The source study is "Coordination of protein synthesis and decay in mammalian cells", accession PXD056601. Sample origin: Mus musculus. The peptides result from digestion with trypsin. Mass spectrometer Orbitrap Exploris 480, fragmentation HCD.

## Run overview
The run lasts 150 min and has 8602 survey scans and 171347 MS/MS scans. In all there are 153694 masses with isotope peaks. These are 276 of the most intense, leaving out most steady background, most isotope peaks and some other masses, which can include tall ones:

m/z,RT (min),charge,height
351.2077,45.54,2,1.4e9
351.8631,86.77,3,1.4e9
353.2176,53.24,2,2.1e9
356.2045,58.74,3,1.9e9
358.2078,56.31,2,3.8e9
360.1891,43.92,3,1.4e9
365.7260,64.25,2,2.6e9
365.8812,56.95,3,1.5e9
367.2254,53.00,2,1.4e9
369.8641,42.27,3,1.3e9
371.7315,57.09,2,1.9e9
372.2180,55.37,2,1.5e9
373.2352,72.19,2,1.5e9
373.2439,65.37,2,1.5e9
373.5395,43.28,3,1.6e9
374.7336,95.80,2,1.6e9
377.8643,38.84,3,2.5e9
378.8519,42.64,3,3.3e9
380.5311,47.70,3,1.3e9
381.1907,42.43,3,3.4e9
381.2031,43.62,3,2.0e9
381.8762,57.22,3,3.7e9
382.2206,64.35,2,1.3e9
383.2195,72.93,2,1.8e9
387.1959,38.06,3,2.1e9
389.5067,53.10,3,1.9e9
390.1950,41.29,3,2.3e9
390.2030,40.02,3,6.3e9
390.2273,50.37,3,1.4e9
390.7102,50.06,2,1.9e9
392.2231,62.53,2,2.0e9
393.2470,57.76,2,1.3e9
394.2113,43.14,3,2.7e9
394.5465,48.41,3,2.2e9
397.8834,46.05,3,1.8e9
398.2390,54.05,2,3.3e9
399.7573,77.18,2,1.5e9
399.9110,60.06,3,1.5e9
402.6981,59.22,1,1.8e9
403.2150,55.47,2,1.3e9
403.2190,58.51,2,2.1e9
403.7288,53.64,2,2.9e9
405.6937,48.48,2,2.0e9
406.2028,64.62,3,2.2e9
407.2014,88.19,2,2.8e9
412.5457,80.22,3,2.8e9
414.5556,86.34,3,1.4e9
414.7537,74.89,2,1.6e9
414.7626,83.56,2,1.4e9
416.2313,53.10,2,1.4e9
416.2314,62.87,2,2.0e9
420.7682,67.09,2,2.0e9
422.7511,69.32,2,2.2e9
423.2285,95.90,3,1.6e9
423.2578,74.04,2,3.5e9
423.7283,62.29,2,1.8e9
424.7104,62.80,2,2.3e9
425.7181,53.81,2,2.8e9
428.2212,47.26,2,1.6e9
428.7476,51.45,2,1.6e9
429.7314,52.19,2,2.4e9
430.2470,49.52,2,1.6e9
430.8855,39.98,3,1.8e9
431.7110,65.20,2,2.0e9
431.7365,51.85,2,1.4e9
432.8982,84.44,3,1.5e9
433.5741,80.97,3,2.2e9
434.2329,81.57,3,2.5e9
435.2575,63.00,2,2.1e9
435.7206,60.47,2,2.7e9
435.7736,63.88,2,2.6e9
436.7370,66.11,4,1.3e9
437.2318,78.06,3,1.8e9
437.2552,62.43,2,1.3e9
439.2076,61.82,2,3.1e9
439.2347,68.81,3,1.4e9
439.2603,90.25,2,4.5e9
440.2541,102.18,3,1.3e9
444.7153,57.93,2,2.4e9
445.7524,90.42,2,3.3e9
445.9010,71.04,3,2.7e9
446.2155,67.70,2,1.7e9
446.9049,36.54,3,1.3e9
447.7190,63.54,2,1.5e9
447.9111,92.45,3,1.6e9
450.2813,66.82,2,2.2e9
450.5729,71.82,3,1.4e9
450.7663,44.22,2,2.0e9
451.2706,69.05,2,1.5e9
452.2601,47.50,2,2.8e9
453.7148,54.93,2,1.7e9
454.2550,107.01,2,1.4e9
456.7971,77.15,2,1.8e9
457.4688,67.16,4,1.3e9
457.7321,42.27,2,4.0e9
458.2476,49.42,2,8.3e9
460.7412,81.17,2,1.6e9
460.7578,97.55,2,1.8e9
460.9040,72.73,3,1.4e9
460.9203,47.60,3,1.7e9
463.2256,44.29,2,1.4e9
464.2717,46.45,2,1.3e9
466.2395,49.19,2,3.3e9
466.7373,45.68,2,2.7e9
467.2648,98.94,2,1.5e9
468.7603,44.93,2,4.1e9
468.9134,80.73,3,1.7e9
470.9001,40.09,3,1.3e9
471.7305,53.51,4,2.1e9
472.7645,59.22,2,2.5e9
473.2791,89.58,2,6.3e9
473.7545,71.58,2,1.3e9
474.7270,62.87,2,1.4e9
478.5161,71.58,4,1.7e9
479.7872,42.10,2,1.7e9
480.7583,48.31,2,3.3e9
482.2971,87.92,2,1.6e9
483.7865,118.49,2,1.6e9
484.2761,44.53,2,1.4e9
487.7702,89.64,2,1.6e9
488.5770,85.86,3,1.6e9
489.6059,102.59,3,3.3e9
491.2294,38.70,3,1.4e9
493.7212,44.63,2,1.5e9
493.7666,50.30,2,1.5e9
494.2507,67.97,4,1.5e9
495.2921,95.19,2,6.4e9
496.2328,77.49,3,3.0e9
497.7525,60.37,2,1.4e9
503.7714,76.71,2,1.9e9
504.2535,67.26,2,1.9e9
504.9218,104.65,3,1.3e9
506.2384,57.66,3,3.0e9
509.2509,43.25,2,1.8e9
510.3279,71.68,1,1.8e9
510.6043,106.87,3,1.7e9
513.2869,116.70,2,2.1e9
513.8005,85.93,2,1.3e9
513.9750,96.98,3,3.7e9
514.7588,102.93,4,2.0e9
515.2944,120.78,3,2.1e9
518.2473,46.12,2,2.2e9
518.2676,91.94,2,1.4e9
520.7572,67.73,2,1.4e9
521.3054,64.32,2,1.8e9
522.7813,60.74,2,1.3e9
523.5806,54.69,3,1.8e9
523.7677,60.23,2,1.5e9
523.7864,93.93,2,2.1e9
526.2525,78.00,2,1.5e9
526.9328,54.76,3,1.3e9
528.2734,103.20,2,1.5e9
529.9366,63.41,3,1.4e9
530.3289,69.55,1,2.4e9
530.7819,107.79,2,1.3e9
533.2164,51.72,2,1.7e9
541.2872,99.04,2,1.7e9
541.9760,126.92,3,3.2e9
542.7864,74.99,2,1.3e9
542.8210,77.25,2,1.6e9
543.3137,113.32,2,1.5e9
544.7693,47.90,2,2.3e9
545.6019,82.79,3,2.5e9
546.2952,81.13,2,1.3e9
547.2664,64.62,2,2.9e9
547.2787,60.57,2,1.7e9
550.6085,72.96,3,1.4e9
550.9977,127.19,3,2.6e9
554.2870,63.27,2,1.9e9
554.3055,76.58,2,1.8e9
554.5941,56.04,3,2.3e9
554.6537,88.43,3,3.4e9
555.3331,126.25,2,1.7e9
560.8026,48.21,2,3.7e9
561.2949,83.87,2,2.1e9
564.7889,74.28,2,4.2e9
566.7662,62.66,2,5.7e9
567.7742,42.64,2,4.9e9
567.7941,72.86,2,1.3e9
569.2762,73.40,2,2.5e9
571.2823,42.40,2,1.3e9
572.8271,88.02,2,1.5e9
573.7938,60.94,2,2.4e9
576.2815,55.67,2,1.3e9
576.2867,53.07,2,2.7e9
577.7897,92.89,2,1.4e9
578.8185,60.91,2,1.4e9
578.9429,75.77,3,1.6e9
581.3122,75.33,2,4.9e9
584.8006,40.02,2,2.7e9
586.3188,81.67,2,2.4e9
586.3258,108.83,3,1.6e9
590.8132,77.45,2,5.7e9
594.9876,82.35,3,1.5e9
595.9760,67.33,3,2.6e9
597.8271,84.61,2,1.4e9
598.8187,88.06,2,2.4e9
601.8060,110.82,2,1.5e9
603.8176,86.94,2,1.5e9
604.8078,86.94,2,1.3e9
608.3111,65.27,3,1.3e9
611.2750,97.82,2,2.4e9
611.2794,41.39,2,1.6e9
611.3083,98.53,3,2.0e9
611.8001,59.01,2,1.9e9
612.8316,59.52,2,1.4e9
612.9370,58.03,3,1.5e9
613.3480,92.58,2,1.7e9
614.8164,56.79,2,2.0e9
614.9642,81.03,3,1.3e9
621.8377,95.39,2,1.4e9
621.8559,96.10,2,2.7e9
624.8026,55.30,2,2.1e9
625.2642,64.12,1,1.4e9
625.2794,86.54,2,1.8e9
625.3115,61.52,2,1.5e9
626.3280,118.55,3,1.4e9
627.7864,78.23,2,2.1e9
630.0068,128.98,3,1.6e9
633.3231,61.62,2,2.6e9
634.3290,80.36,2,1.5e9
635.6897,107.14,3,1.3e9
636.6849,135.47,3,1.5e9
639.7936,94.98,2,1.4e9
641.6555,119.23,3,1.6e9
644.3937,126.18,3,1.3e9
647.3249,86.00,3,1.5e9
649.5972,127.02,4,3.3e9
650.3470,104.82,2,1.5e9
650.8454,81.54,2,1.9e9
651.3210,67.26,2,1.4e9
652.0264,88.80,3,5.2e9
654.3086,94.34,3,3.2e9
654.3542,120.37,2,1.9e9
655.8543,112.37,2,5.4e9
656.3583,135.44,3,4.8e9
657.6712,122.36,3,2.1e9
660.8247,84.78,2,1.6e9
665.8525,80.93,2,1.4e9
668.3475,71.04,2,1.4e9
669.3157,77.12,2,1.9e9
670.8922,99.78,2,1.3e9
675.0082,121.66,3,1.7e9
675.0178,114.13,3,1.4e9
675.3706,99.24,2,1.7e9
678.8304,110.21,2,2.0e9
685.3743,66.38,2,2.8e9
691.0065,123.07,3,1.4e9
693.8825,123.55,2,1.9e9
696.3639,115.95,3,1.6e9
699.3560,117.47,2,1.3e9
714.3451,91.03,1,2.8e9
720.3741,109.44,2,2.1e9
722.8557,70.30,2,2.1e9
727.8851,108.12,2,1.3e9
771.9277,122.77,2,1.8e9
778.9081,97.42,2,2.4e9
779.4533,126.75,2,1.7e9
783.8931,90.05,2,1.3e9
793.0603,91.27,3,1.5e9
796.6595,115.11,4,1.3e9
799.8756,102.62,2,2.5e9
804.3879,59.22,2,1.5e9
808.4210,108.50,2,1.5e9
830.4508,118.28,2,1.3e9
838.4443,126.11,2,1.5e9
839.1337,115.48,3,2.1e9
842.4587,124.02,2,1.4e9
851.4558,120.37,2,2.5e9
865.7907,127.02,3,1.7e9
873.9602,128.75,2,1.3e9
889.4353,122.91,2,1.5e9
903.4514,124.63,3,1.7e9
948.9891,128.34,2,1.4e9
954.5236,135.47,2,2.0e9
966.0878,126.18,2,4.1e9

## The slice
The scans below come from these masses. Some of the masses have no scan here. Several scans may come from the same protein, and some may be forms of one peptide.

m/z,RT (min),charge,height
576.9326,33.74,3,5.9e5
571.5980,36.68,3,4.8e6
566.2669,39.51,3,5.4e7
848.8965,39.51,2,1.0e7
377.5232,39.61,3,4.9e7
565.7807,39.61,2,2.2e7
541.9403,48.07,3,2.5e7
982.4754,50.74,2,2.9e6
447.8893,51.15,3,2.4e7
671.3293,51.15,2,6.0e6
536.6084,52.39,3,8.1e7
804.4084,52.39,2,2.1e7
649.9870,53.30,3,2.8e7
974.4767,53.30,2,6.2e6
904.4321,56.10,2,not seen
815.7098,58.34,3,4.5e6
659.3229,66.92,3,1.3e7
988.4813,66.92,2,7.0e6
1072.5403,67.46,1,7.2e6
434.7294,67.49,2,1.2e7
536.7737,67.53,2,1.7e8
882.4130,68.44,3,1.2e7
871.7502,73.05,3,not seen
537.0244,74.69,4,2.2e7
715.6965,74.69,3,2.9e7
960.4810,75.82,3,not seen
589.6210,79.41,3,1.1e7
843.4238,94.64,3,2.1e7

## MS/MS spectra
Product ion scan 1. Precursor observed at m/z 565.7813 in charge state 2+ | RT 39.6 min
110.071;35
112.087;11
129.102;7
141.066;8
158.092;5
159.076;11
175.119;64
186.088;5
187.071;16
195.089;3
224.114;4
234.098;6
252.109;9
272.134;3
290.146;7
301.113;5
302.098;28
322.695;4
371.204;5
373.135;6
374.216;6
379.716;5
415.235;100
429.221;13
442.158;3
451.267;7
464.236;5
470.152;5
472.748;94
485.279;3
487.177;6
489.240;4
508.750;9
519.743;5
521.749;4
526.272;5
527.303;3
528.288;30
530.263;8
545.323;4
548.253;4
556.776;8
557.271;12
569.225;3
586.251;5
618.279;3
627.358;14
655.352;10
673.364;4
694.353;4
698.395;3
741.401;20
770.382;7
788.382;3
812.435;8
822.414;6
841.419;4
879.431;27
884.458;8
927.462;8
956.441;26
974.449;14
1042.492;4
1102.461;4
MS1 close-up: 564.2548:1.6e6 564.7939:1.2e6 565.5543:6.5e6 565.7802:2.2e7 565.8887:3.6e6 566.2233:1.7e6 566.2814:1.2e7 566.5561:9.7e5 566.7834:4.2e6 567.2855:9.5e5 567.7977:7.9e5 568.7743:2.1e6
Marked peaks: 112.087 -> Imm-R-NH3; 158.092 -> y1-NH3; 159.076 -> a2; 175.119 -> y1; 186.088 -> int AN; 187.071 -> b2; 272.134 -> y2-H2O; 290.146 -> y2; 301.113 -> int DAN; 302.098 -> b3; 322.695 -> y5^2; 371.204 -> y6-NH3^2; 373.135 -> b4; 379.716 -> y6^2; 415.235 -> y7^2; 429.221 -> y3-NH3; 464.236 -> y8-NH3^2; 470.152 -> b5-NH3; 472.748 -> y8^2; 487.177 -> b5; 521.749 -> y9-NH3^2; 527.303 -> y4-H2O; 528.288 -> y4-NH3; 530.263 -> y9^2; 556.776 -> p-H2O^2; 557.271 -> p-NH3^2; 569.225 -> b6-NH3; 586.251 -> b6; 627.358 -> y5-NH3; 741.401 -> y6-NH3; 812.435 -> y7-NH3; 841.419 -> b8; 927.462 -> y8-NH3; 956.441 -> b9; 1042.492 -> y9-NH3
Putative peptide: ADDANVVRDR
Confidence: high, 99%

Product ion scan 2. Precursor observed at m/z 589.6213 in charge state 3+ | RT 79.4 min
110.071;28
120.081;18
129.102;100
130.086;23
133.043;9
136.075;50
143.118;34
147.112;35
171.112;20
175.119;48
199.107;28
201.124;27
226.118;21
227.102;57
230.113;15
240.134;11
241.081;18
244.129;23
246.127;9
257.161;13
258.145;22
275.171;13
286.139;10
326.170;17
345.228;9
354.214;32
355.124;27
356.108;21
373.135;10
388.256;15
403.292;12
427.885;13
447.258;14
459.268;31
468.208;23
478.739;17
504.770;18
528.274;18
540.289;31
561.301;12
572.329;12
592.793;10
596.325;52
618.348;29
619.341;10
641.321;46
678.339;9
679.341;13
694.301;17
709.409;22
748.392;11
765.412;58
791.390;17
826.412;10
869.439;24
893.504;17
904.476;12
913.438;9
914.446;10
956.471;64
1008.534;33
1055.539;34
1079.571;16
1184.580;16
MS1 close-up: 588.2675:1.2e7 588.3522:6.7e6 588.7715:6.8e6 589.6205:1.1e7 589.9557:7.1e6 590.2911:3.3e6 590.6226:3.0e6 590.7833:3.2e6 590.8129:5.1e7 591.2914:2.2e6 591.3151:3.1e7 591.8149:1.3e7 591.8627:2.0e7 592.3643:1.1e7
Marked peaks: 110.071 -> Imm-H; 133.043 -> Imm-C(cam); 175.119 -> y1; 230.113 -> a2; 241.081 -> b2-NH3; 326.170 -> int DIP; 355.124 -> b3-H2O; 356.108 -> b3-NH3; 373.135 -> b3; 459.268 -> y4; 468.208 -> b4-H2O; 478.739 -> y8^2; 528.274 -> y9^2; 592.793 -> y10^2; 596.325 -> y5; 641.321 -> y11^2; 694.301 -> b6-H2O; 709.409 -> y6; 869.439 -> y7; 956.471 -> y8; 1055.539 -> y9; 1184.580 -> y10
Putative peptide: QEDIPEVSC(+57.02)IHNGLR
Confidence: high, 99%

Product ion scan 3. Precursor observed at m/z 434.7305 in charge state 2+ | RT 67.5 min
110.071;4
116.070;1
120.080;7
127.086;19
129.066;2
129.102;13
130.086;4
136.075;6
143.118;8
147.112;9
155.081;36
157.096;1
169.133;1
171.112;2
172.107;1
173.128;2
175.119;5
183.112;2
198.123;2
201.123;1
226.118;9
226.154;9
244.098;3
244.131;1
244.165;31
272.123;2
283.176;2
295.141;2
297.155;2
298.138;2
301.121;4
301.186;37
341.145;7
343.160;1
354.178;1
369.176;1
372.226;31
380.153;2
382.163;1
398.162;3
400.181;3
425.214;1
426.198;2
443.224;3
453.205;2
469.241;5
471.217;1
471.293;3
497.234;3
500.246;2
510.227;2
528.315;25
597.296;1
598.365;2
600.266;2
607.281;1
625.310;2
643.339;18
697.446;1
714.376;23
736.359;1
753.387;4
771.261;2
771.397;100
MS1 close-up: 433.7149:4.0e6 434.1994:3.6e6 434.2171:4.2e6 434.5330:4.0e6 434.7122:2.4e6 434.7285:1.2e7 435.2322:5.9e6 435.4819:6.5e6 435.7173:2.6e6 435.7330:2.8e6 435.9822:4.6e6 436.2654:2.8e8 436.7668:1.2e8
Marked peaks: 127.086 -> a2; 129.066 -> int GA; 129.102 -> y1-H2O; 130.086 -> y1-NH3; 143.118 -> int VA-CO; 147.112 -> y1; 155.081 -> b2; 157.096 -> int GV; 171.112 -> int VA; 198.123 -> a3; 226.118 -> b3; 226.154 -> y2-H2O; 244.165 -> y2; 272.123 -> int DGV; 283.176 -> y3-H2O; 301.186 -> y3; 341.145 -> b4; 343.160 -> int ADGV; 372.226 -> y4; 380.153 -> b5-H2O; 398.162 -> b5; 469.241 -> a6; 471.293 -> y5; 497.234 -> b6; 528.315 -> y6; 607.281 -> b8-H2O; 643.339 -> y7; 714.376 -> y8; 753.387 -> y9-H2O; 771.397 -> y9
Putative peptide: PGADGVAGPK
Confidence: high, 99%

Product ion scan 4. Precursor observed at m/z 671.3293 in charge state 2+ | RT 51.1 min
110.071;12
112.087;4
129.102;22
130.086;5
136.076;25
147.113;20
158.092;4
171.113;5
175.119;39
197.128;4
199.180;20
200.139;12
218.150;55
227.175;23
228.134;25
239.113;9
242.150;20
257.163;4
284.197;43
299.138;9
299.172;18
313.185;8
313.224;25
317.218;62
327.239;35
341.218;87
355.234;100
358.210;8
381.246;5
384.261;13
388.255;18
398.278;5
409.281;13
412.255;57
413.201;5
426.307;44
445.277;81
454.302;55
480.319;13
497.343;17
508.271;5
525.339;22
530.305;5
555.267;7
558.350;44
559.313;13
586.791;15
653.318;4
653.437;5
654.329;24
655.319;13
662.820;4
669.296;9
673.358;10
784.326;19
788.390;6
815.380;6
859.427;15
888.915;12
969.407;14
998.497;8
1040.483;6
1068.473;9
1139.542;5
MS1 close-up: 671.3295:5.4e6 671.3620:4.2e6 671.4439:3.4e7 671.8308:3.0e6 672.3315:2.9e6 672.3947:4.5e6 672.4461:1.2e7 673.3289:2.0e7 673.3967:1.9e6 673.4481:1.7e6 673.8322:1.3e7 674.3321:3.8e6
Marked peaks: 112.087 -> Imm-R-NH3; 136.076 -> Imm-Y; 158.092 -> y1-NH3; 175.119 -> y1; 257.163 -> y2-NH3; 299.138 -> a2; 508.271 -> y9^2; 662.820 -> p-NH3^2; 669.296 -> b5; 673.358 -> y6; 784.326 -> b6; 788.390 -> y7; 859.427 -> y8; 969.407 -> b8; 998.497 -> y9-NH3; 1040.483 -> a9; 1068.473 -> b9
Putative peptide: YYRADDANVVR
Confidence: fairly high, 90%

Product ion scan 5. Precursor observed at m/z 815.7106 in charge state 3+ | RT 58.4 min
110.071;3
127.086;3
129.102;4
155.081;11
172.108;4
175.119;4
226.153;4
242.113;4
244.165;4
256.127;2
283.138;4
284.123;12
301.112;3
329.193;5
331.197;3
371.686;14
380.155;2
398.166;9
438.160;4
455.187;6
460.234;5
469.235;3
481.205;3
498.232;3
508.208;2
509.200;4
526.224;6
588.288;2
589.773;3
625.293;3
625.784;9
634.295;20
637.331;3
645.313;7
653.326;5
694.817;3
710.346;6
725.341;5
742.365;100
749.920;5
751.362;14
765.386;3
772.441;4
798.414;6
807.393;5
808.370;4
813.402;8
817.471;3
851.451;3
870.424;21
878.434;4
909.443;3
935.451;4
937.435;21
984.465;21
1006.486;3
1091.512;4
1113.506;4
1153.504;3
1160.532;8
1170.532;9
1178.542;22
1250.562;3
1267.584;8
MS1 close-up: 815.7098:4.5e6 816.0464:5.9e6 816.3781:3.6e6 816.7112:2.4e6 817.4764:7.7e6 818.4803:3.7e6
Marked peaks: 127.086 -> int GP-CO; 155.081 -> int GP; 175.119 -> y1; 226.153 -> int PK; 242.113 -> int PGS; 283.138 -> int PGQ; 284.123 -> int GEP; 301.112 -> b4; 329.193 -> y3; 371.686 -> y7^2; 380.155 -> b5-H2O; 398.166 -> b5; 455.187 -> int PGENG; 460.234 -> y4; 498.232 -> a7; 526.224 -> b7; 588.288 -> y5; 589.773 -> b14^2; 625.293 -> y13-H2O^2; 625.784 -> y13-NH3^2; 634.295 -> y13^2; 645.313 -> y6; 725.341 -> y7-NH3; 742.365 -> y7; 813.402 -> y8; 870.424 -> y9; 909.443 -> a11; 937.435 -> b11; 984.465 -> y10; 1091.512 -> b13; 1113.506 -> y11; 1153.504 -> y12-NH3; 1160.532 -> b14-H2O; 1170.532 -> y12; 1178.542 -> b14; 1250.562 -> y13-NH3; 1267.584 -> y13
Putative peptide: GDAGPAGPKGEPGSPGENGAPGQMGPR
Confidence: high, 98%

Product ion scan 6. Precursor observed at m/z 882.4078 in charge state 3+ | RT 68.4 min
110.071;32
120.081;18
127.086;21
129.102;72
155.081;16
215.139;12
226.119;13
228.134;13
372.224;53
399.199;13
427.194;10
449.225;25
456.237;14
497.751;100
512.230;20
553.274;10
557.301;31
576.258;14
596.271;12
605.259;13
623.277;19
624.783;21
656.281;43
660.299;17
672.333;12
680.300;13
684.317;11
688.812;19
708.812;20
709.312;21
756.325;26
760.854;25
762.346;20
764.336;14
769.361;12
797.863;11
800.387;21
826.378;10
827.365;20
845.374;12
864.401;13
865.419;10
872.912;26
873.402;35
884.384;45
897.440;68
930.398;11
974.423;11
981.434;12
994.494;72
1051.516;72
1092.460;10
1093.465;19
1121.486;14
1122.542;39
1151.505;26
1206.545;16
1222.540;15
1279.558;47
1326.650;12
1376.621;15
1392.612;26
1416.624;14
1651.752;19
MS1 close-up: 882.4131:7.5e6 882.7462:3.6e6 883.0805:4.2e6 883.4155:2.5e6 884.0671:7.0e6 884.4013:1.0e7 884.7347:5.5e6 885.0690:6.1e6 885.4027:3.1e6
Marked peaks: 120.081 -> Imm-F; 127.086 -> int GP-CO; 129.102 -> y1-H2O; 155.081 -> int GP; 226.119 -> int QP; 372.224 -> y4; 449.225 -> y10^2; 497.751 -> y11^2; 553.274 -> y13-NH3^2; 557.301 -> y6; 576.258 -> b13^2; 624.783 -> b14^2; 660.299 -> b15^2; 672.333 -> y7; 680.300 -> b16-NH3^2; 688.812 -> b16^2; 756.325 -> b8; 762.346 -> b17^2; 797.863 -> b18^2; 800.387 -> y9; 826.378 -> b19^2; 827.365 -> b9; 872.912 -> y20-NH3^2; 884.384 -> b10; 897.440 -> y10; 981.434 -> b11; 994.494 -> y11; 1051.516 -> y12; 1122.542 -> y13; 1151.505 -> b13; 1326.650 -> y15; 1376.621 -> b16; 1651.752 -> b19
Putative peptide: GAP(+15.99)GDRGEAGPP(+15.99)GPAGFAGPPGADGQPGAK
Confidence: very low, 30%

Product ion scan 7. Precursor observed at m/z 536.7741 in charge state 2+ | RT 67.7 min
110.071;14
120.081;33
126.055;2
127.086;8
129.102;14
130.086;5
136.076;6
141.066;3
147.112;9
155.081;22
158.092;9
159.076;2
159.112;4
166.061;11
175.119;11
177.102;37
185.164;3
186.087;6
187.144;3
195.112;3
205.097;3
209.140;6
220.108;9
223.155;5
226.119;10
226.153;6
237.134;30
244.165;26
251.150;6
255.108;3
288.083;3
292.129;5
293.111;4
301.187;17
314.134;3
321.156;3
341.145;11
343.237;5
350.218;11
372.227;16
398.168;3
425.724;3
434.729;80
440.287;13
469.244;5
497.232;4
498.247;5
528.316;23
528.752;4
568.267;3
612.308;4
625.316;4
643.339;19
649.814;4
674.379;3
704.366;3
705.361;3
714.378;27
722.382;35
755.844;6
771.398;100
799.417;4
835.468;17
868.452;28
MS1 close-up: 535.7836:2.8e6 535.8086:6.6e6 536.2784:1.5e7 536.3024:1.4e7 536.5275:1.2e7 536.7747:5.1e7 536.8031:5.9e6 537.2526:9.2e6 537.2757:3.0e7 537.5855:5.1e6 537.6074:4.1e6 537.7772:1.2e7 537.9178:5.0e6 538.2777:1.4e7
Against scan 3, this peptide measures about 204.09 Da heavier. Shared peaks include scan 3's y1, y2, y3, y4, y6, y7, y8 and y9.
Marked peaks: 120.081 -> Imm-F; 127.086 -> int PG-CO; 129.102 -> y1-H2O; 130.086 -> y1-NH3; 147.112 -> y1; 155.081 -> int PG; 177.102 -> a2; 205.097 -> b2; 226.119 -> int PGA; 226.153 -> y2-H2O; 244.165 -> y2; 301.187 -> y3; 341.145 -> int PGAD; 372.227 -> y4; 398.168 -> int PGADG; 425.724 -> y10-H2O^2; 434.729 -> y10^2; 497.232 -> int PGADGV; 528.316 -> y6; 643.339 -> y7; 714.378 -> y8; 771.398 -> y9; 868.452 -> y10
Putative peptide: GFPGADGVAGPK
Confidence: high, 99%

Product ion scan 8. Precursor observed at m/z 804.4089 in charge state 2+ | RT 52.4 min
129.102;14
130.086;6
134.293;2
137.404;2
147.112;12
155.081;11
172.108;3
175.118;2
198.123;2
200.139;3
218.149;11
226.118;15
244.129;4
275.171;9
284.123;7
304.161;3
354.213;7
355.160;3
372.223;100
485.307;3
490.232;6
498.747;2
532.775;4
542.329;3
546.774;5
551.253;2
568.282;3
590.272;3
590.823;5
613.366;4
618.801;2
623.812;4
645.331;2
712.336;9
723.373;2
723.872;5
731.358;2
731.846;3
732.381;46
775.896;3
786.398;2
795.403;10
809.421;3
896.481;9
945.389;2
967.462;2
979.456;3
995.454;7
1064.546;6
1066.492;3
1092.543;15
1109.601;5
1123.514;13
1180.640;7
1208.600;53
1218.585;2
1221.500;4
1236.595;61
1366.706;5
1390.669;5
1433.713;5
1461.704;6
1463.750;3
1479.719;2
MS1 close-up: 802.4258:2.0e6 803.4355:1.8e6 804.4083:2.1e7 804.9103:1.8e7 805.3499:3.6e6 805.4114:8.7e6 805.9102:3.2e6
Marked peaks: 129.102 -> y1-H2O; 130.086 -> y1-NH3; 147.112 -> y1; 155.081 -> int PG; 200.139 -> y2-H2O; 218.149 -> y2; 226.118 -> int PGA; 275.171 -> y3; 284.123 -> int PGE; 354.213 -> y4-H2O; 355.160 -> int PGEA; 372.223 -> y4; 485.307 -> y5; 542.329 -> y6; 568.282 -> int PGEAGR; 590.823 -> y13^2; 613.366 -> y7; 618.801 -> b14^2; 712.336 -> b8; 723.373 -> y16-H2O^2; 723.872 -> y16-NH3^2; 731.358 -> b17^2; 732.381 -> y16^2; 775.896 -> y17^2; 795.403 -> p-H2O^2; 896.481 -> y10; 967.462 -> a11; 995.454 -> b11; 1066.492 -> b12; 1109.601 -> y12; 1123.514 -> b13; 1180.640 -> y13; 1208.600 -> a14; 1218.585 -> b14-H2O; 1236.595 -> b14; 1366.706 -> y15; 1390.669 -> b16; 1433.713 -> a17; 1461.704 -> b17; 1463.750 -> y16
Putative peptide: GSPGEAGRPGEAGLPGAK
Confidence: high, 99%

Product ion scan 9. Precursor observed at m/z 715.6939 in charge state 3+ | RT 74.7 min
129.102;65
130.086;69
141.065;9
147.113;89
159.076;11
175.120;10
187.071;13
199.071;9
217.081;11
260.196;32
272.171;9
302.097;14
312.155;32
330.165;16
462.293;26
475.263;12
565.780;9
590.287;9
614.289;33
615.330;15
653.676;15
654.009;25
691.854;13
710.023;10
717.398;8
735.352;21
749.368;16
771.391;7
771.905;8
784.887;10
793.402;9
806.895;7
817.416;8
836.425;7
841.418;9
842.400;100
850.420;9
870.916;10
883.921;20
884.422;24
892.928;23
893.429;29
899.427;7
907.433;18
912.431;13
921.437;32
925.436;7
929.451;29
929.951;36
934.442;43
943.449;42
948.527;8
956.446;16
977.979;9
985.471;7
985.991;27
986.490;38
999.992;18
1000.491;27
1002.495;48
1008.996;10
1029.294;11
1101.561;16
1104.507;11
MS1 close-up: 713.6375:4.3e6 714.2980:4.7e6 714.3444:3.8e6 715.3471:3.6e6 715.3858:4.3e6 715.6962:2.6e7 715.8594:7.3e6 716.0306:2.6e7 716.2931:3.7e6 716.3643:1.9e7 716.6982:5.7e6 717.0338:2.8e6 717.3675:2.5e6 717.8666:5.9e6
Relative to scan 1, the neutral mass is about 1014.51 Da heavier. The peaks in common include scan 1's b2, b3, b8 and b9.
Marked peaks: 129.102 -> y1-H2O; 130.086 -> y1-NH3; 147.113 -> y1; 159.076 -> a2; 187.071 -> b2; 199.071 -> int DT-H2O; 217.081 -> int DT; 260.196 -> y2; 302.097 -> b3; 462.293 -> y4; 614.289 -> b11^2; 615.330 -> y16^3; 653.676 -> y17^3; 654.009 -> y17^3 iso1; 710.023 -> p-NH3^3; 735.352 -> b13^2; 771.905 -> y13-NH3^2; 784.887 -> b14^2; 841.418 -> b8; 842.400 -> b15^2; 883.921 -> b16-H2O^2; 884.422 -> b16-NH3^2; 892.928 -> b16^2; 893.429 -> b16^2 iso1; 934.442 -> b17-H2O^2; 943.449 -> b17^2; 956.446 -> b9; 999.992 -> b18^2; 1000.491 -> b18^2 iso1
Putative peptide: ADDANVVRDRDLEVDTTLK
Confidence: high, 98%

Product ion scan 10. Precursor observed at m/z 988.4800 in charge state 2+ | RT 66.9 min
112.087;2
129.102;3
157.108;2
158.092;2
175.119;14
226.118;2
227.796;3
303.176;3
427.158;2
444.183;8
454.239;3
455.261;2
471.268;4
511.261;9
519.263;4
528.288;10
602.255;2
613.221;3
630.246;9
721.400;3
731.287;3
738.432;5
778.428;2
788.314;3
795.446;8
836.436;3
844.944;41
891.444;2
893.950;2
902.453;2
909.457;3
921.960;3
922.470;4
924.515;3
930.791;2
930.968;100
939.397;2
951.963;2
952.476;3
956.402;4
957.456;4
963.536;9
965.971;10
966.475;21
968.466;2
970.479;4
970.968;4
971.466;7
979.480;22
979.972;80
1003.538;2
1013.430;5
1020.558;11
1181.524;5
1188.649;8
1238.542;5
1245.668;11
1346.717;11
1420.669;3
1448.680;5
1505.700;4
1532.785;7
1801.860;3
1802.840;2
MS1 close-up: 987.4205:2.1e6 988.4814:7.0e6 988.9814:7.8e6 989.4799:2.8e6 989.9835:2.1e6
Marked peaks: 112.087 -> Imm-R-NH3; 157.108 -> y1-H2O; 158.092 -> y1-NH3; 175.119 -> y1; 226.118 -> int GPA; 303.176 -> y3; 427.158 -> b4-NH3; 444.183 -> b4; 454.239 -> y5-NH3; 471.268 -> y5; 511.261 -> y6-NH3; 528.288 -> y6; 602.255 -> a6; 613.221 -> b6-NH3; 630.246 -> b6; 721.400 -> y8-NH3; 731.287 -> b7; 738.432 -> y8; 778.428 -> y9-NH3; 788.314 -> b8; 795.446 -> y9; 836.436 -> y19-NH3^2; 844.944 -> y19^2; 893.950 -> y20-NH3^2; 902.453 -> y20^2; 921.960 -> y21-H2O^2; 930.968 -> y21^2; 956.402 -> b10; 963.536 -> y11; 979.480 -> p-H2O^2; 979.972 -> p-NH3^2; 1003.538 -> y12-NH3; 1013.430 -> b11; 1020.558 -> y12; 1181.524 -> b13; 1188.649 -> y14; 1238.542 -> b14; 1245.668 -> y15; 1346.717 -> y16; 1448.680 -> b16; 1505.700 -> b17; 1532.785 -> y18; 1801.860 -> b21
Putative peptide: N(+0.98)GDRGETGPAGPAGPIGPAGAR
Confidence: high, 99%

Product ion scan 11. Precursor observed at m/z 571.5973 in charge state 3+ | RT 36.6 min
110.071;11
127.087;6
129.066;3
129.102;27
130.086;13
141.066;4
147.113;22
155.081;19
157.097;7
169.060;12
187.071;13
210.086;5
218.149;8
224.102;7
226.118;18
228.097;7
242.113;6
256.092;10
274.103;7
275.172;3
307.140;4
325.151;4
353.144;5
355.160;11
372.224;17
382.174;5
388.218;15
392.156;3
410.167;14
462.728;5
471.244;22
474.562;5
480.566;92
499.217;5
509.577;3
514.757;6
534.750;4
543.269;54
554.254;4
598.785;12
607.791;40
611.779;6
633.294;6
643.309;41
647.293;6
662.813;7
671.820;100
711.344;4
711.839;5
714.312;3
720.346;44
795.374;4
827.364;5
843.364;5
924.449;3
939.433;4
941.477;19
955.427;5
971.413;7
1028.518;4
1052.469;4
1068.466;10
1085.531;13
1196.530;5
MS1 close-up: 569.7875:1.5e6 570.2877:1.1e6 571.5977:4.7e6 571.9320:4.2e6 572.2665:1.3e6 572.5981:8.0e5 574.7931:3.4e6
Marked peaks: 127.087 -> int PG-CO; 129.066 -> int GA; 129.102 -> y1-H2O; 130.086 -> y1-NH3; 147.113 -> y1; 155.081 -> int PG; 169.060 -> b2-H2O; 187.071 -> b2; 218.149 -> y2; 224.102 -> int GSP-H2O; 226.118 -> int PGA; 242.113 -> int GSP; 256.092 -> b3-H2O; 274.103 -> b3; 275.172 -> y3; 353.144 -> b4-H2O; 355.160 -> int PGAE; 372.224 -> y4; 410.167 -> b5-H2O; 462.728 -> y10-NH3^2; 471.244 -> y10^2; 480.566 -> y16^3; 499.217 -> b6; 509.577 -> y17^3; 514.757 -> y11^2; 543.269 -> y12^2; 598.785 -> y13-H2O^2; 607.791 -> y13^2; 643.309 -> y14^2; 662.813 -> y15-H2O^2; 671.820 -> y15^2; 711.344 -> y16-H2O^2; 711.839 -> y16-NH3^2; 720.346 -> y16^2; 924.449 -> y10-NH3; 941.477 -> y10; 1028.518 -> y11; 1085.531 -> y12
Putative peptide: EGSPGAEGSP(+15.99)GRDGAPGAK
Confidence: very low, 35%
Also possible: EGSPGAEGSPGRDGAP(+15.99)GAK - very low, 35%

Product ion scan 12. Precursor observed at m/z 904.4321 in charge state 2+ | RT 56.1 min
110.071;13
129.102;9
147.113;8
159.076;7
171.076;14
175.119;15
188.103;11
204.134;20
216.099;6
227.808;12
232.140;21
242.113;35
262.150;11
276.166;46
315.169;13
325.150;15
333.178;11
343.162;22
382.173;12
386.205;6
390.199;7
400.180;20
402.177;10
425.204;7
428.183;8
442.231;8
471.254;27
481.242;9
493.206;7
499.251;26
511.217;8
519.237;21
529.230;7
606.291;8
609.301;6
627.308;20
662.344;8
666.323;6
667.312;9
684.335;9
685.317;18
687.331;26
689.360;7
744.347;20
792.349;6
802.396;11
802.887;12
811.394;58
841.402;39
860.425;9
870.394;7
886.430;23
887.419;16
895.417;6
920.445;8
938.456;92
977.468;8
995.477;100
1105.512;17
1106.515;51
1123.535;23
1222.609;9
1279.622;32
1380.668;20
Marked peaks: 129.102 -> y1-H2O; 147.113 -> y1; 159.076 -> a2; 171.076 -> int P(+15.99)G; 204.134 -> y2; 242.113 -> int P(+15.99)GA; 315.169 -> y3-H2O; 333.178 -> y3; 343.162 -> int P(+15.99)GAT; 386.205 -> int TGVQ; 400.180 -> a5; 428.183 -> b5; 499.251 -> int P(+15.99)GATGV; 511.217 -> b6-H2O; 519.237 -> y5; 529.230 -> b6; 667.312 -> b8-H2O; 685.317 -> b8; 687.331 -> y7; 744.347 -> y8; 802.396 -> y18-H2O^2; 802.887 -> y18-NH3^2; 811.394 -> y18^2; 841.402 -> y9; 870.394 -> b10; 895.417 -> p-H2O^2; 920.445 -> y10-H2O; 938.456 -> y10; 977.468 -> y11-H2O; 995.477 -> y11; 1105.512 -> y12-H2O; 1106.515 -> y12-NH3; 1123.535 -> y12; 1222.609 -> y13; 1279.622 -> y14; 1380.668 -> y15
Putative peptide: GEP(+15.99)GATGVQGPPGPAGEEGK
Confidence: low, 40%

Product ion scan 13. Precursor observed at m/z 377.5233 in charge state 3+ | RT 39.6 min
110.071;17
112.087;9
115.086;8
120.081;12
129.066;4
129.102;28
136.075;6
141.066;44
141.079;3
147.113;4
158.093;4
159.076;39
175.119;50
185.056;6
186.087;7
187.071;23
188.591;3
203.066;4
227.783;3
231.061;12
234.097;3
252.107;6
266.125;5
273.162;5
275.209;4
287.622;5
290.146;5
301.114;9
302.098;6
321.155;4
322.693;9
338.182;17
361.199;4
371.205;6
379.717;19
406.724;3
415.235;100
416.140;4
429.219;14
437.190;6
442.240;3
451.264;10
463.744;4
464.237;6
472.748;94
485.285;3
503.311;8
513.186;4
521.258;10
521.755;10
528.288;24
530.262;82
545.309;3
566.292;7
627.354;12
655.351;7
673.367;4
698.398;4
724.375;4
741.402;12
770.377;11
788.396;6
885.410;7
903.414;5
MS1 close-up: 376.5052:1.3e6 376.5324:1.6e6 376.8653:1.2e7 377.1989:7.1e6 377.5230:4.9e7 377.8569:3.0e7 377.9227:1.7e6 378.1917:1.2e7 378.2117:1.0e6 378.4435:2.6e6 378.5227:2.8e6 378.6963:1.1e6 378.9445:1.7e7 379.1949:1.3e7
The same neutral mass as scan 1, at another charge and at about the same time. The peaks in common include scan 1's b3, y1, y2, y5^2, y6^2, y7^2, y8^2 and y9^2.
Marked peaks: 112.087 -> Imm-R-NH3; 158.093 -> y1-NH3; 159.076 -> a2; 175.119 -> y1; 186.087 -> int AN; 187.071 -> b2; 203.066 -> int DD-CO; 231.061 -> int DD; 273.162 -> y4^2; 290.146 -> y2; 301.114 -> int DAN; 302.098 -> b3; 322.693 -> y5^2; 371.205 -> y6-NH3^2; 379.717 -> y6^2; 406.724 -> y7-NH3^2; 415.235 -> y7^2; 416.140 -> int DDAN; 429.219 -> y3-NH3; 463.744 -> y8-H2O^2; 464.237 -> y8-NH3^2; 472.748 -> y8^2; 521.258 -> y9-H2O^2; 521.755 -> y9-H2O^2 iso1; 528.288 -> y4-NH3; 530.262 -> y9^2; 545.309 -> y4; 627.354 -> y5-NH3; 741.402 -> y6-NH3
Putative peptide: ADDANVVRDR
Confidence: high, 99%

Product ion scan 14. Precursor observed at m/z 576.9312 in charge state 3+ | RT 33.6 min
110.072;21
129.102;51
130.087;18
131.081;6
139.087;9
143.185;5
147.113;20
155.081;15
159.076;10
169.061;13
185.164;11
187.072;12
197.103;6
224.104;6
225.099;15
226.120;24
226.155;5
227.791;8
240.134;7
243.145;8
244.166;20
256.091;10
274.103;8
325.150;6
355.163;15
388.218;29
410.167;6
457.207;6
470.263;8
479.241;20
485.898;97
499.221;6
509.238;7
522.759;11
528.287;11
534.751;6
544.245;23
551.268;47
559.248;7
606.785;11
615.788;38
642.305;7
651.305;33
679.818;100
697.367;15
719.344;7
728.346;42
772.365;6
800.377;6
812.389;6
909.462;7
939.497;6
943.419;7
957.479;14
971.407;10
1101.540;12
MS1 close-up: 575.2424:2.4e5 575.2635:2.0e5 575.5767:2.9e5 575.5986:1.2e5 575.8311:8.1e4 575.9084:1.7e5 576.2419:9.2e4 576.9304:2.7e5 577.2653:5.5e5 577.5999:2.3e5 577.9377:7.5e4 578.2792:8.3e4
Marked peaks: 129.102 -> y1-H2O; 130.087 -> y1-NH3; 147.113 -> y1; 155.081 -> int PG; 159.076 -> a2; 169.061 -> b2-H2O; 187.072 -> b2; 226.120 -> int PGA; 256.091 -> b3-H2O; 274.103 -> b3; 355.163 -> int PGAE; 388.218 -> y4; 410.167 -> b5-H2O; 479.241 -> y10^2; 485.898 -> y16^3; 499.221 -> b6; 522.759 -> y11^2; 551.268 -> y12^2; 606.785 -> y13-H2O^2; 615.788 -> y13^2; 642.305 -> y14-H2O^2; 651.305 -> y14^2; 679.818 -> y15^2; 719.344 -> y16-H2O^2; 728.346 -> y16^2; 800.377 -> y18^2; 957.479 -> y10; 1101.540 -> y12
Putative peptide: EGSPGAEGSP(+15.99)GRDGAP(+15.99)GAK
Confidence: medium, 70%

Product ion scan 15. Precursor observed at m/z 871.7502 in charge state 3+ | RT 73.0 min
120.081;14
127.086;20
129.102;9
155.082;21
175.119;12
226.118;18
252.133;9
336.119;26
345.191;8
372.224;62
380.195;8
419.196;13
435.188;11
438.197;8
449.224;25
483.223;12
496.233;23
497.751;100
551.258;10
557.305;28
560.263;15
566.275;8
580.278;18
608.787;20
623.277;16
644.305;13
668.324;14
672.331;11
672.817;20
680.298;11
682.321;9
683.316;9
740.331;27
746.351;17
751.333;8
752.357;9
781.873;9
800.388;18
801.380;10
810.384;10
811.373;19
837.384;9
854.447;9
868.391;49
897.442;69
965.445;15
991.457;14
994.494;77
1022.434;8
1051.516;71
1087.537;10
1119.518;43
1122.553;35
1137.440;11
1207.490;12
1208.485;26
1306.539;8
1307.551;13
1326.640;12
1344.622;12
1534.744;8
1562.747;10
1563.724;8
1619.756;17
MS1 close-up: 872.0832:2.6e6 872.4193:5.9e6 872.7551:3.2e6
Marked peaks: 120.081 -> Imm-F; 127.086 -> int PG-CO; 129.102 -> y1-H2O; 155.082 -> int PG; 226.118 -> b3; 252.133 -> int GPP; 372.224 -> y4; 380.195 -> int PGPAG; 438.197 -> int PPGAD; 449.224 -> y10^2; 483.223 -> b11^2; 497.751 -> y11^2; 551.258 -> b13-H2O^2; 557.305 -> y6; 560.263 -> b13^2; 608.787 -> b14^2; 644.305 -> b15^2; 672.331 -> y7; 672.817 -> b16^2; 740.331 -> b8; 746.351 -> b17^2; 781.873 -> b18^2; 800.388 -> y9; 801.380 -> b19-H2O^2; 810.384 -> b19^2; 811.373 -> b9; 868.391 -> b10; 897.442 -> y10; 965.445 -> b11; 994.494 -> y11; 1051.516 -> y12; 1119.518 -> b13; 1122.553 -> y13; 1326.640 -> y15; 1344.622 -> b16; 1534.744 -> a18; 1562.747 -> b18; 1619.756 -> b19
Putative peptide: GAPGDRGEAGPPGPAGFAGPPGADGQPGAK
Confidence: high, 98%

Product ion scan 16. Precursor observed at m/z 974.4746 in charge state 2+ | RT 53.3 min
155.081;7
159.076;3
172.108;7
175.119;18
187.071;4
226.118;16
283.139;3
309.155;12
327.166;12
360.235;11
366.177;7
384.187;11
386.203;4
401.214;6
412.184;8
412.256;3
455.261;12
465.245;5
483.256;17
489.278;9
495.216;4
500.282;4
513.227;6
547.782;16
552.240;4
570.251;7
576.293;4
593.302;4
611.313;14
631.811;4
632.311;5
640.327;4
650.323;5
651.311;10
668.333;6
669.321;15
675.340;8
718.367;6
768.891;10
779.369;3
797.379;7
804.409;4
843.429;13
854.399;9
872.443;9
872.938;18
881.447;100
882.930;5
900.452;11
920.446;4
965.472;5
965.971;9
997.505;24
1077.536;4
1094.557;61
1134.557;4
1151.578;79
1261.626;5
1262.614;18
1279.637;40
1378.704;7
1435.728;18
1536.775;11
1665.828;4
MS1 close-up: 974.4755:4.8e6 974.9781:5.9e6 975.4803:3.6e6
Marked peaks: 155.081 -> int PG; 159.076 -> a2; 175.119 -> y1; 187.071 -> b2; 226.118 -> int PGA; 283.139 -> int QGP; 309.155 -> int GPPG; 327.166 -> int PGAT; 360.235 -> y3; 384.187 -> a5; 386.203 -> int TGVQ; 412.184 -> b5; 483.256 -> int PGATGV; 489.278 -> y4; 495.216 -> b6-H2O; 513.227 -> b6; 547.782 -> y11^2; 552.240 -> b7-H2O; 570.251 -> b7; 576.293 -> y12^2; 631.811 -> y13-NH3^2; 632.311 -> y13-NH3^2 iso1; 640.327 -> y13^2; 651.311 -> b8-H2O; 669.321 -> b8; 675.340 -> y6; 718.367 -> y15^2; 768.891 -> y16^2; 779.369 -> b9-H2O; 797.379 -> b9; 804.409 -> y17^2; 843.429 -> y8; 854.399 -> b10; 872.443 -> y19-H2O^2; 872.938 -> y19-NH3^2; 881.447 -> y19^2; 900.452 -> y9; 965.472 -> p-H2O^2; 965.971 -> p-NH3^2; 997.505 -> y10; 1077.536 -> y11-NH3; 1094.557 -> y11; 1134.557 -> y12-NH3; 1151.578 -> y12; 1261.626 -> y13-H2O; 1262.614 -> y13-NH3; 1279.637 -> y13; 1378.704 -> y14; 1435.728 -> y15; 1536.775 -> y16
Putative peptide: GEPGATGVQGPPGPAGEEGKR
Confidence: high, 99%

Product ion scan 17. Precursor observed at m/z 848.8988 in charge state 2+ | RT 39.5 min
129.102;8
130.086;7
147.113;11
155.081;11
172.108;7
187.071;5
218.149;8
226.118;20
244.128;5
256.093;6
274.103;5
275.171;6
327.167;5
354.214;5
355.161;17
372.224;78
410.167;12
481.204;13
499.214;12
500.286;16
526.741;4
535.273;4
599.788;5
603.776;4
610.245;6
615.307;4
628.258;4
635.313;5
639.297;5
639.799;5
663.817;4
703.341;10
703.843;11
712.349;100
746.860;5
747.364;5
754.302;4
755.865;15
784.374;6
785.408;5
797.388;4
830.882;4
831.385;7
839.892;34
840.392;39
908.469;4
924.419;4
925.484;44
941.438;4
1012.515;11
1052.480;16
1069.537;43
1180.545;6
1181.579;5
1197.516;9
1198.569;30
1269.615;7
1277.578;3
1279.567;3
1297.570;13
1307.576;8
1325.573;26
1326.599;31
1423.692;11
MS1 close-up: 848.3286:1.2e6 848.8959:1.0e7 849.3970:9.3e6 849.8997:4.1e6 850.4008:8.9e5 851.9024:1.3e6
Marked peaks: 129.102 -> y1-H2O; 130.086 -> y1-NH3; 147.113 -> y1; 155.081 -> int PG; 187.071 -> b2; 218.149 -> y2; 226.118 -> int PGA; 256.093 -> b3-H2O; 274.103 -> b3; 275.171 -> y3; 354.214 -> y4-H2O; 355.161 -> int PGAE; 372.224 -> y4; 410.167 -> b5-H2O; 481.204 -> b6-H2O; 499.214 -> b6; 500.286 -> y6; 535.273 -> y12^2; 599.788 -> y13^2; 610.245 -> b7-H2O; 615.307 -> y7; 628.258 -> b7; 635.313 -> y14^2; 663.817 -> y15^2; 703.341 -> y16-H2O^2; 703.843 -> y16-H2O^2 iso1; 712.349 -> y16^2; 746.860 -> y17-H2O^2; 747.364 -> y17-H2O^2 iso1; 754.302 -> b9-H2O; 755.865 -> y17^2; 784.374 -> y18^2; 839.892 -> p-H2O^2; 840.392 -> p-H2O^2 iso1; 925.484 -> y10; 1012.515 -> y11; 1069.537 -> y12; 1197.516 -> b13; 1198.569 -> y13; 1269.615 -> y14; 1297.570 -> a15; 1325.573 -> b15; 1423.692 -> y16
Putative peptide: EGSPGAEGSPGRDGAPGAK
Confidence: high, 99%

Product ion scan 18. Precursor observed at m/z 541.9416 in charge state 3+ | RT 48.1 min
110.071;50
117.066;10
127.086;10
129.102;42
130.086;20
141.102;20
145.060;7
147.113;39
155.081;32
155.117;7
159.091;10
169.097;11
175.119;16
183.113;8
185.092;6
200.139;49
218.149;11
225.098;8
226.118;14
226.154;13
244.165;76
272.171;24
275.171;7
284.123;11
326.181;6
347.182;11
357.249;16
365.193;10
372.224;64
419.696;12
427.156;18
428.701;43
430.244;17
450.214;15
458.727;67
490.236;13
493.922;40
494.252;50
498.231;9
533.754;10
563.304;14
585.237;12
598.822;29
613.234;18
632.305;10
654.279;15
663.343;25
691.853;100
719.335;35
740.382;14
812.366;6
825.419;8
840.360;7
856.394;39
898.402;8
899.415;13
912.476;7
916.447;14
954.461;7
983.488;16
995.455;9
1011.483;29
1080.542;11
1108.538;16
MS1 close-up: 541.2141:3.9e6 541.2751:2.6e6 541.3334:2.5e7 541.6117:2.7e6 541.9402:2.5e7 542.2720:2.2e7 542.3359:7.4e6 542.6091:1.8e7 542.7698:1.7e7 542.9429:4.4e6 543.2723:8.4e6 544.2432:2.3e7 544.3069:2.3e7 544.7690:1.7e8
Marked peaks: no ion series assigned
Putative peptide: not identified

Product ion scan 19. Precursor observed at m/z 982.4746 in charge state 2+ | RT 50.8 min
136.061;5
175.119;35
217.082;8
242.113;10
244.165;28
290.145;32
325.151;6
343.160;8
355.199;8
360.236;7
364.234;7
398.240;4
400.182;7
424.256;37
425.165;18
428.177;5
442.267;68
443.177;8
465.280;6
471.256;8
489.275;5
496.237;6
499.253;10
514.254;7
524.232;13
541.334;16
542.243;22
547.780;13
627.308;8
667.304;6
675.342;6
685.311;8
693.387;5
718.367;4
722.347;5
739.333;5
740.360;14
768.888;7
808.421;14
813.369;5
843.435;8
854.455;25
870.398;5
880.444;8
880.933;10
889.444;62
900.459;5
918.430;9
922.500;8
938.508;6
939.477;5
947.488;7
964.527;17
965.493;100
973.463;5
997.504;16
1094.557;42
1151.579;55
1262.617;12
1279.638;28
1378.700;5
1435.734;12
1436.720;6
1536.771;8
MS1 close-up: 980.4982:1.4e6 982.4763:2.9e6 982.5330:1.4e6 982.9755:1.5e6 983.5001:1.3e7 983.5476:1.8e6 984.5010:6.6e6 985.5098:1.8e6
Compared with scan 16, this peptide measures about 16.00 Da heavier. Shared peaks include scan 16's y11^2, y12, y13, y14, y15, y15^2, y16 and y16^2. Shifted by that mass, divided by the ion's charge: scan 16's b5 to 428.177, b8 to 685.311, b9 to 813.369, b10 to 870.398, y19^2 to 889.444.
Marked peaks: 175.119 -> y1; 242.113 -> int P(+15.99)GA; 343.160 -> int P(+15.99)GAT; 360.236 -> y3; 400.182 -> a5; 428.177 -> b5; 489.275 -> y4; 499.253 -> y10^2; 547.780 -> y11^2; 667.304 -> b8-H2O; 675.342 -> y6; 685.311 -> b8; 718.367 -> y15^2; 768.888 -> y16^2; 813.369 -> b9; 843.435 -> y8; 870.398 -> b10; 880.444 -> y19-H2O^2; 880.933 -> y19-NH3^2; 889.444 -> y19^2; 900.459 -> y9; 973.463 -> p-H2O^2; 997.504 -> y10; 1094.557 -> y11; 1151.579 -> y12; 1262.617 -> y13-NH3; 1279.638 -> y13; 1378.700 -> y14; 1435.734 -> y15; 1536.771 -> y16
Putative peptide: GEP(+15.99)GATGVQGPPGPAGEEGKR
Confidence: medium, 70%

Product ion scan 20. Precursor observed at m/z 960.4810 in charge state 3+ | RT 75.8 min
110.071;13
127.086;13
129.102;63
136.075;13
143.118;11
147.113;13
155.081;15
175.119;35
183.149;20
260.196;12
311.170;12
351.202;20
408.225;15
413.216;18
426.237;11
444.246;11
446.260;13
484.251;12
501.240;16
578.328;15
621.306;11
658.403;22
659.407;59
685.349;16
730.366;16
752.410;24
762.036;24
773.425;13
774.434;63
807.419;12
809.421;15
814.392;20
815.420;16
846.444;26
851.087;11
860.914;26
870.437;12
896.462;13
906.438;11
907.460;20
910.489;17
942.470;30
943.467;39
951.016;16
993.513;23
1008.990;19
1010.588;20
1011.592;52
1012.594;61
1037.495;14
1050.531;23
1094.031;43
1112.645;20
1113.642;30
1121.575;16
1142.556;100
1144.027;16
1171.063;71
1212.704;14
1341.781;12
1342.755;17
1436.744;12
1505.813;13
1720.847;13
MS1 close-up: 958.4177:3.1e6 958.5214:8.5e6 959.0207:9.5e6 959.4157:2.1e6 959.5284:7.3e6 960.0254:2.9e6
Marked peaks: 143.118 -> a2; 175.119 -> y1; 311.170 -> b4-H2O; 408.225 -> b5-H2O; 426.237 -> b5; 484.251 -> y5-NH3; 578.328 -> b7-H2O; 752.410 -> y8; 809.421 -> y9; 815.420 -> b19^2; 860.914 -> y19^2; 896.462 -> y10; 906.438 -> b21-H2O^2; 993.513 -> y11; 1008.990 -> y23^2; 1037.495 -> y24^2; 1050.531 -> y12; 1094.031 -> y25^2; 1121.575 -> y13; 1142.556 -> y26^2; 1171.063 -> y27^2; 1720.847 -> y19
Putative peptide: GLTGPIGPP(+15.99)GPAGAP(+15.99)GDKGEAGPSGPPGPTGAR
Confidence: low, 40%

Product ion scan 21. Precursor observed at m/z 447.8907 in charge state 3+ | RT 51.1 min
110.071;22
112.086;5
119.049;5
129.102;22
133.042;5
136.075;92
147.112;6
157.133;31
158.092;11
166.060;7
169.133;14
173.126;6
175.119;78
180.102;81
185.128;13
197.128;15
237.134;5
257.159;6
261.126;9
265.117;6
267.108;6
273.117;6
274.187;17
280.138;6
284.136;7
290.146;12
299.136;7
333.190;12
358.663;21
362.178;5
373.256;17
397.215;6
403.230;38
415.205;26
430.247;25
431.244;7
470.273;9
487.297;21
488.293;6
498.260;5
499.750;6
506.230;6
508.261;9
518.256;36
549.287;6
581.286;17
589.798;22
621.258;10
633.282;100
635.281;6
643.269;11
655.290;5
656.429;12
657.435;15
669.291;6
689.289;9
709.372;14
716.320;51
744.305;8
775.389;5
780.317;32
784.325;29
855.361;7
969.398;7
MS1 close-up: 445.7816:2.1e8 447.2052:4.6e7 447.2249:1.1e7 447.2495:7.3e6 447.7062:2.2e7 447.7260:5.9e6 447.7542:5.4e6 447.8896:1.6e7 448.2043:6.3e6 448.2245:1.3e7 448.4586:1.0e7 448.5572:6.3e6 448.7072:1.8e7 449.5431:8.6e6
The same neutral mass as scan 4, at another charge and at about the same time. Recurring here: that scan's b5, b6, b8, y1 and y9^2.
Marked peaks: 112.086 -> Imm-R-NH3; 136.075 -> Imm-Y; 158.092 -> y1-NH3; 175.119 -> y1; 257.159 -> y2-NH3; 274.187 -> y2; 299.136 -> a2; 373.256 -> y3; 470.273 -> y4-NH3; 487.297 -> y4; 499.750 -> y9-NH3^2; 508.261 -> y9^2; 581.286 -> y10-NH3^2; 589.798 -> y10^2; 669.291 -> b5; 784.325 -> b6; 855.361 -> b7; 969.398 -> b8
Putative peptide: YYRADDANVVR
Confidence: high, 99%

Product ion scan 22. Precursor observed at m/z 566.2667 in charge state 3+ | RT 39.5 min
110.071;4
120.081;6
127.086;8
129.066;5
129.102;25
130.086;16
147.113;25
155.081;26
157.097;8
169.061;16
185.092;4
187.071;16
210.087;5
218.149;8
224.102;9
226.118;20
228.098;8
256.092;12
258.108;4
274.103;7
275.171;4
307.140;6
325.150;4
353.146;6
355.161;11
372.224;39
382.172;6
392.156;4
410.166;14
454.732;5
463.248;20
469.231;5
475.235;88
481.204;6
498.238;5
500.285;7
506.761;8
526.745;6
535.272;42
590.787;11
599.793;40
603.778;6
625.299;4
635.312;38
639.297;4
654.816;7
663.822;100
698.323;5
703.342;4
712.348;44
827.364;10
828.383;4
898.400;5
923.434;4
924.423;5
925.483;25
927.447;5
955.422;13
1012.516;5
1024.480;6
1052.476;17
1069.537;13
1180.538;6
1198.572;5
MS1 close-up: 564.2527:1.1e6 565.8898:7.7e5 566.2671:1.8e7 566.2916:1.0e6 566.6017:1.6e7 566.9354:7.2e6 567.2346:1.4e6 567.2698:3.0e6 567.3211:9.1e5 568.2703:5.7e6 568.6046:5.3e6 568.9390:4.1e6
Same neutral mass as scan 17, at another charge and at about the same time. The peaks in common include scan 17's y11, y12, y12^2, y13, y13^2, y14^2, y15^2 and y16^2.
Marked peaks: 127.086 -> int PG-CO; 129.066 -> int GA; 129.102 -> y1-H2O; 130.086 -> y1-NH3; 147.113 -> y1; 155.081 -> int PG; 157.097 -> int SP-CO; 169.061 -> b2-H2O; 185.092 -> int SP; 187.071 -> b2; 218.149 -> y2; 226.118 -> int PGA; 256.092 -> b3-H2O; 258.108 -> int GAE; 274.103 -> b3; 275.171 -> y3; 353.146 -> b4-H2O; 355.161 -> int PGAE; 372.224 -> y4; 410.166 -> b5-H2O; 454.732 -> y10-NH3^2; 463.248 -> y10^2; 475.235 -> y16^3; 481.204 -> b6-H2O; 500.285 -> y6; 506.761 -> y11^2; 535.272 -> y12^2; 590.787 -> y13-H2O^2; 599.793 -> y13^2; 635.312 -> y14^2; 654.816 -> y15-H2O^2; 663.822 -> y15^2; 703.342 -> y16-H2O^2; 712.348 -> y16^2; 925.483 -> y10; 1012.516 -> y11; 1069.537 -> y12; 1198.572 -> y13
Putative peptide: EGSPGAEGSPGRDGAPGAK
Confidence: high, 99%

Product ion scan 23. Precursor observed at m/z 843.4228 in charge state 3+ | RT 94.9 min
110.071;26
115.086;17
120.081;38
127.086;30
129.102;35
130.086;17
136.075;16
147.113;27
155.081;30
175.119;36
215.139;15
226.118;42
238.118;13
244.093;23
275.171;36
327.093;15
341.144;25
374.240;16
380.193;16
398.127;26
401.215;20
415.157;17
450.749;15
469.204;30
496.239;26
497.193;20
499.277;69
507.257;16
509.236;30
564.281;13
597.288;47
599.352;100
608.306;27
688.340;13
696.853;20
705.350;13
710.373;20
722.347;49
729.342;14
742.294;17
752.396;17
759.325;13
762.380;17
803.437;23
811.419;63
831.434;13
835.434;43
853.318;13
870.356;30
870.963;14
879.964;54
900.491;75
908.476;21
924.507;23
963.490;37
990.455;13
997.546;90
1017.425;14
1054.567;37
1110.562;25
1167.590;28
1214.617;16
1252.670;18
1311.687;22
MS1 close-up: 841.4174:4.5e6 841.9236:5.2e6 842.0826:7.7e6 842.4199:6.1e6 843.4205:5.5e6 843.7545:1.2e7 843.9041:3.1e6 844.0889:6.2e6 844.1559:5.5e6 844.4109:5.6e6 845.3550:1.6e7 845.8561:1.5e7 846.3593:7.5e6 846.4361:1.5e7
Marked peaks: 120.081 -> Imm-F; 127.086 -> int GP-CO; 129.102 -> y1-H2O; 130.086 -> y1-NH3; 147.113 -> y1; 155.081 -> int GP; 226.118 -> int AGP; 244.093 -> int DGA; 275.171 -> y3; 327.093 -> b4-NH3; 374.240 -> y4; 398.127 -> b5-NH3; 415.157 -> b5; 450.749 -> y10^2; 497.193 -> b6-NH3; 499.277 -> y11^2; 507.257 -> int PPGPTG; 599.352 -> y7; 803.437 -> y9; 831.434 -> y19^2; 870.963 -> y20-H2O^2; 879.964 -> y20^2; 900.491 -> y10; 908.476 -> y21^2; 997.546 -> y11; 1054.567 -> y12; 1252.670 -> y14
Putative peptide: GNDGAVGAAGPPGPTGPTGPPGFPGAVGAK
Confidence: fairly high, 90%
Looks chimeric with: LEHEVNIQFPDKDDGNQPQDQITITGYEK [z=4] - 380.193 -> b3; 496.239 -> y4; 509.236 -> b4; 597.288 -> y5; 608.306 -> b5; 710.373 -> y6; 722.347 -> b6; 811.419 -> y7; 835.434 -> b7; 924.507 -> y8; 963.490 -> b8; 1110.562 -> b9; 1167.590 -> y10

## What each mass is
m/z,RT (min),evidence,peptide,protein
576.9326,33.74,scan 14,EGSPGAEGSP(+15.99)GRDGAP(+15.99)GAK (uncertain),"Col1a1, if the peptide is right"
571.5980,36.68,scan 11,EGSPGAEGSP(+15.99)GRDGAPGAK (only a guess),"Col1a1, if the peptide is right"
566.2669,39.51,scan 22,EGSPGAEGSPGRDGAPGAK,Col1a1
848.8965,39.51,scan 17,EGSPGAEGSPGRDGAPGAK,Col1a1
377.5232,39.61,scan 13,ADDANVVRDR,Col1a1
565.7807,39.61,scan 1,ADDANVVRDR,Col1a1
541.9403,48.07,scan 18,unassigned,-
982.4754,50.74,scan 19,GEP(+15.99)GATGVQGPPGPAGEEGKR (uncertain),"Col1a1, if the peptide is right"
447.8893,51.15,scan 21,YYRADDANVVR,Col1a1
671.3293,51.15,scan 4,YYRADDANVVR,Col1a1
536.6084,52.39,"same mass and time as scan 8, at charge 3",GSPGEAGRPGEAGLPGAK,Col1a1
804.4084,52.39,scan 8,GSPGEAGRPGEAGLPGAK,Col1a1
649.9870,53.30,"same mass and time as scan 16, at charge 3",GEPGATGVQGPPGPAGEEGKR,Col1a1
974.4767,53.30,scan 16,GEPGATGVQGPPGPAGEEGKR,Col1a1
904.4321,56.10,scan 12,GEP(+15.99)GATGVQGPPGPAGEEGK (only a guess),"Col1a1, if the peptide is right"
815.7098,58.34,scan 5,GDAGPAGPKGEPGSPGENGAPGQMGPR,Col1a1
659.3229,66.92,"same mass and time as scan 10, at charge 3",N(+0.98)GDRGETGPAGPAGPIGPAGAR,Col1a1
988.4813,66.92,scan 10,N(+0.98)GDRGETGPAGPAGPIGPAGAR,Col1a1
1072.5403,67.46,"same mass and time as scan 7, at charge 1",GFPGADGVAGPK,Col1a1
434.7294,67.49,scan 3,PGADGVAGPK,Col1a1
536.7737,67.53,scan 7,GFPGADGVAGPK,Col1a1
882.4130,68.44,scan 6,GAP(+15.99)GDRGEAGPP(+15.99)GPAGFAGPPGADGQPGAK (only a guess),"Col1a1, if the peptide is right"
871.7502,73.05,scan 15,GAPGDRGEAGPPGPAGFAGPPGADGQPGAK,Col1a1
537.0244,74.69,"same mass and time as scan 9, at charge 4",ADDANVVRDRDLEVDTTLK,Col1a1
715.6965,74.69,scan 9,ADDANVVRDRDLEVDTTLK,Col1a1
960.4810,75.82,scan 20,GLTGPIGPP(+15.99)GPAGAP(+15.99)GDKGEAGPSGPPGPTGAR (only a guess),"Col1a1, if the peptide is right"
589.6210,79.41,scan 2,QEDIPEVSC(+57.02)IHNGLR,Col1a1
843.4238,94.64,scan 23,GNDGAVGAAGPPGPTGPTGPPGFPGAVGAK,Col1a1

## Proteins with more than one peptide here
- Scans 1, 2, 3, 4, 5, 7, 8, 9, 10, 13, 15, 16, 17, 21, 22 and 23: 13 peptides of Collagen alpha-1(I) chain (Col1a1, P11087). These scans cover residues 23-37, 267-293, 312-341, 438-458, 483-494, 510-527, 786-815, 1004-1022, 1052-1073 and 1204-1225 of its 1453 residues. Scans 6, 11, 12, 14, 19 and 20 may belong here too.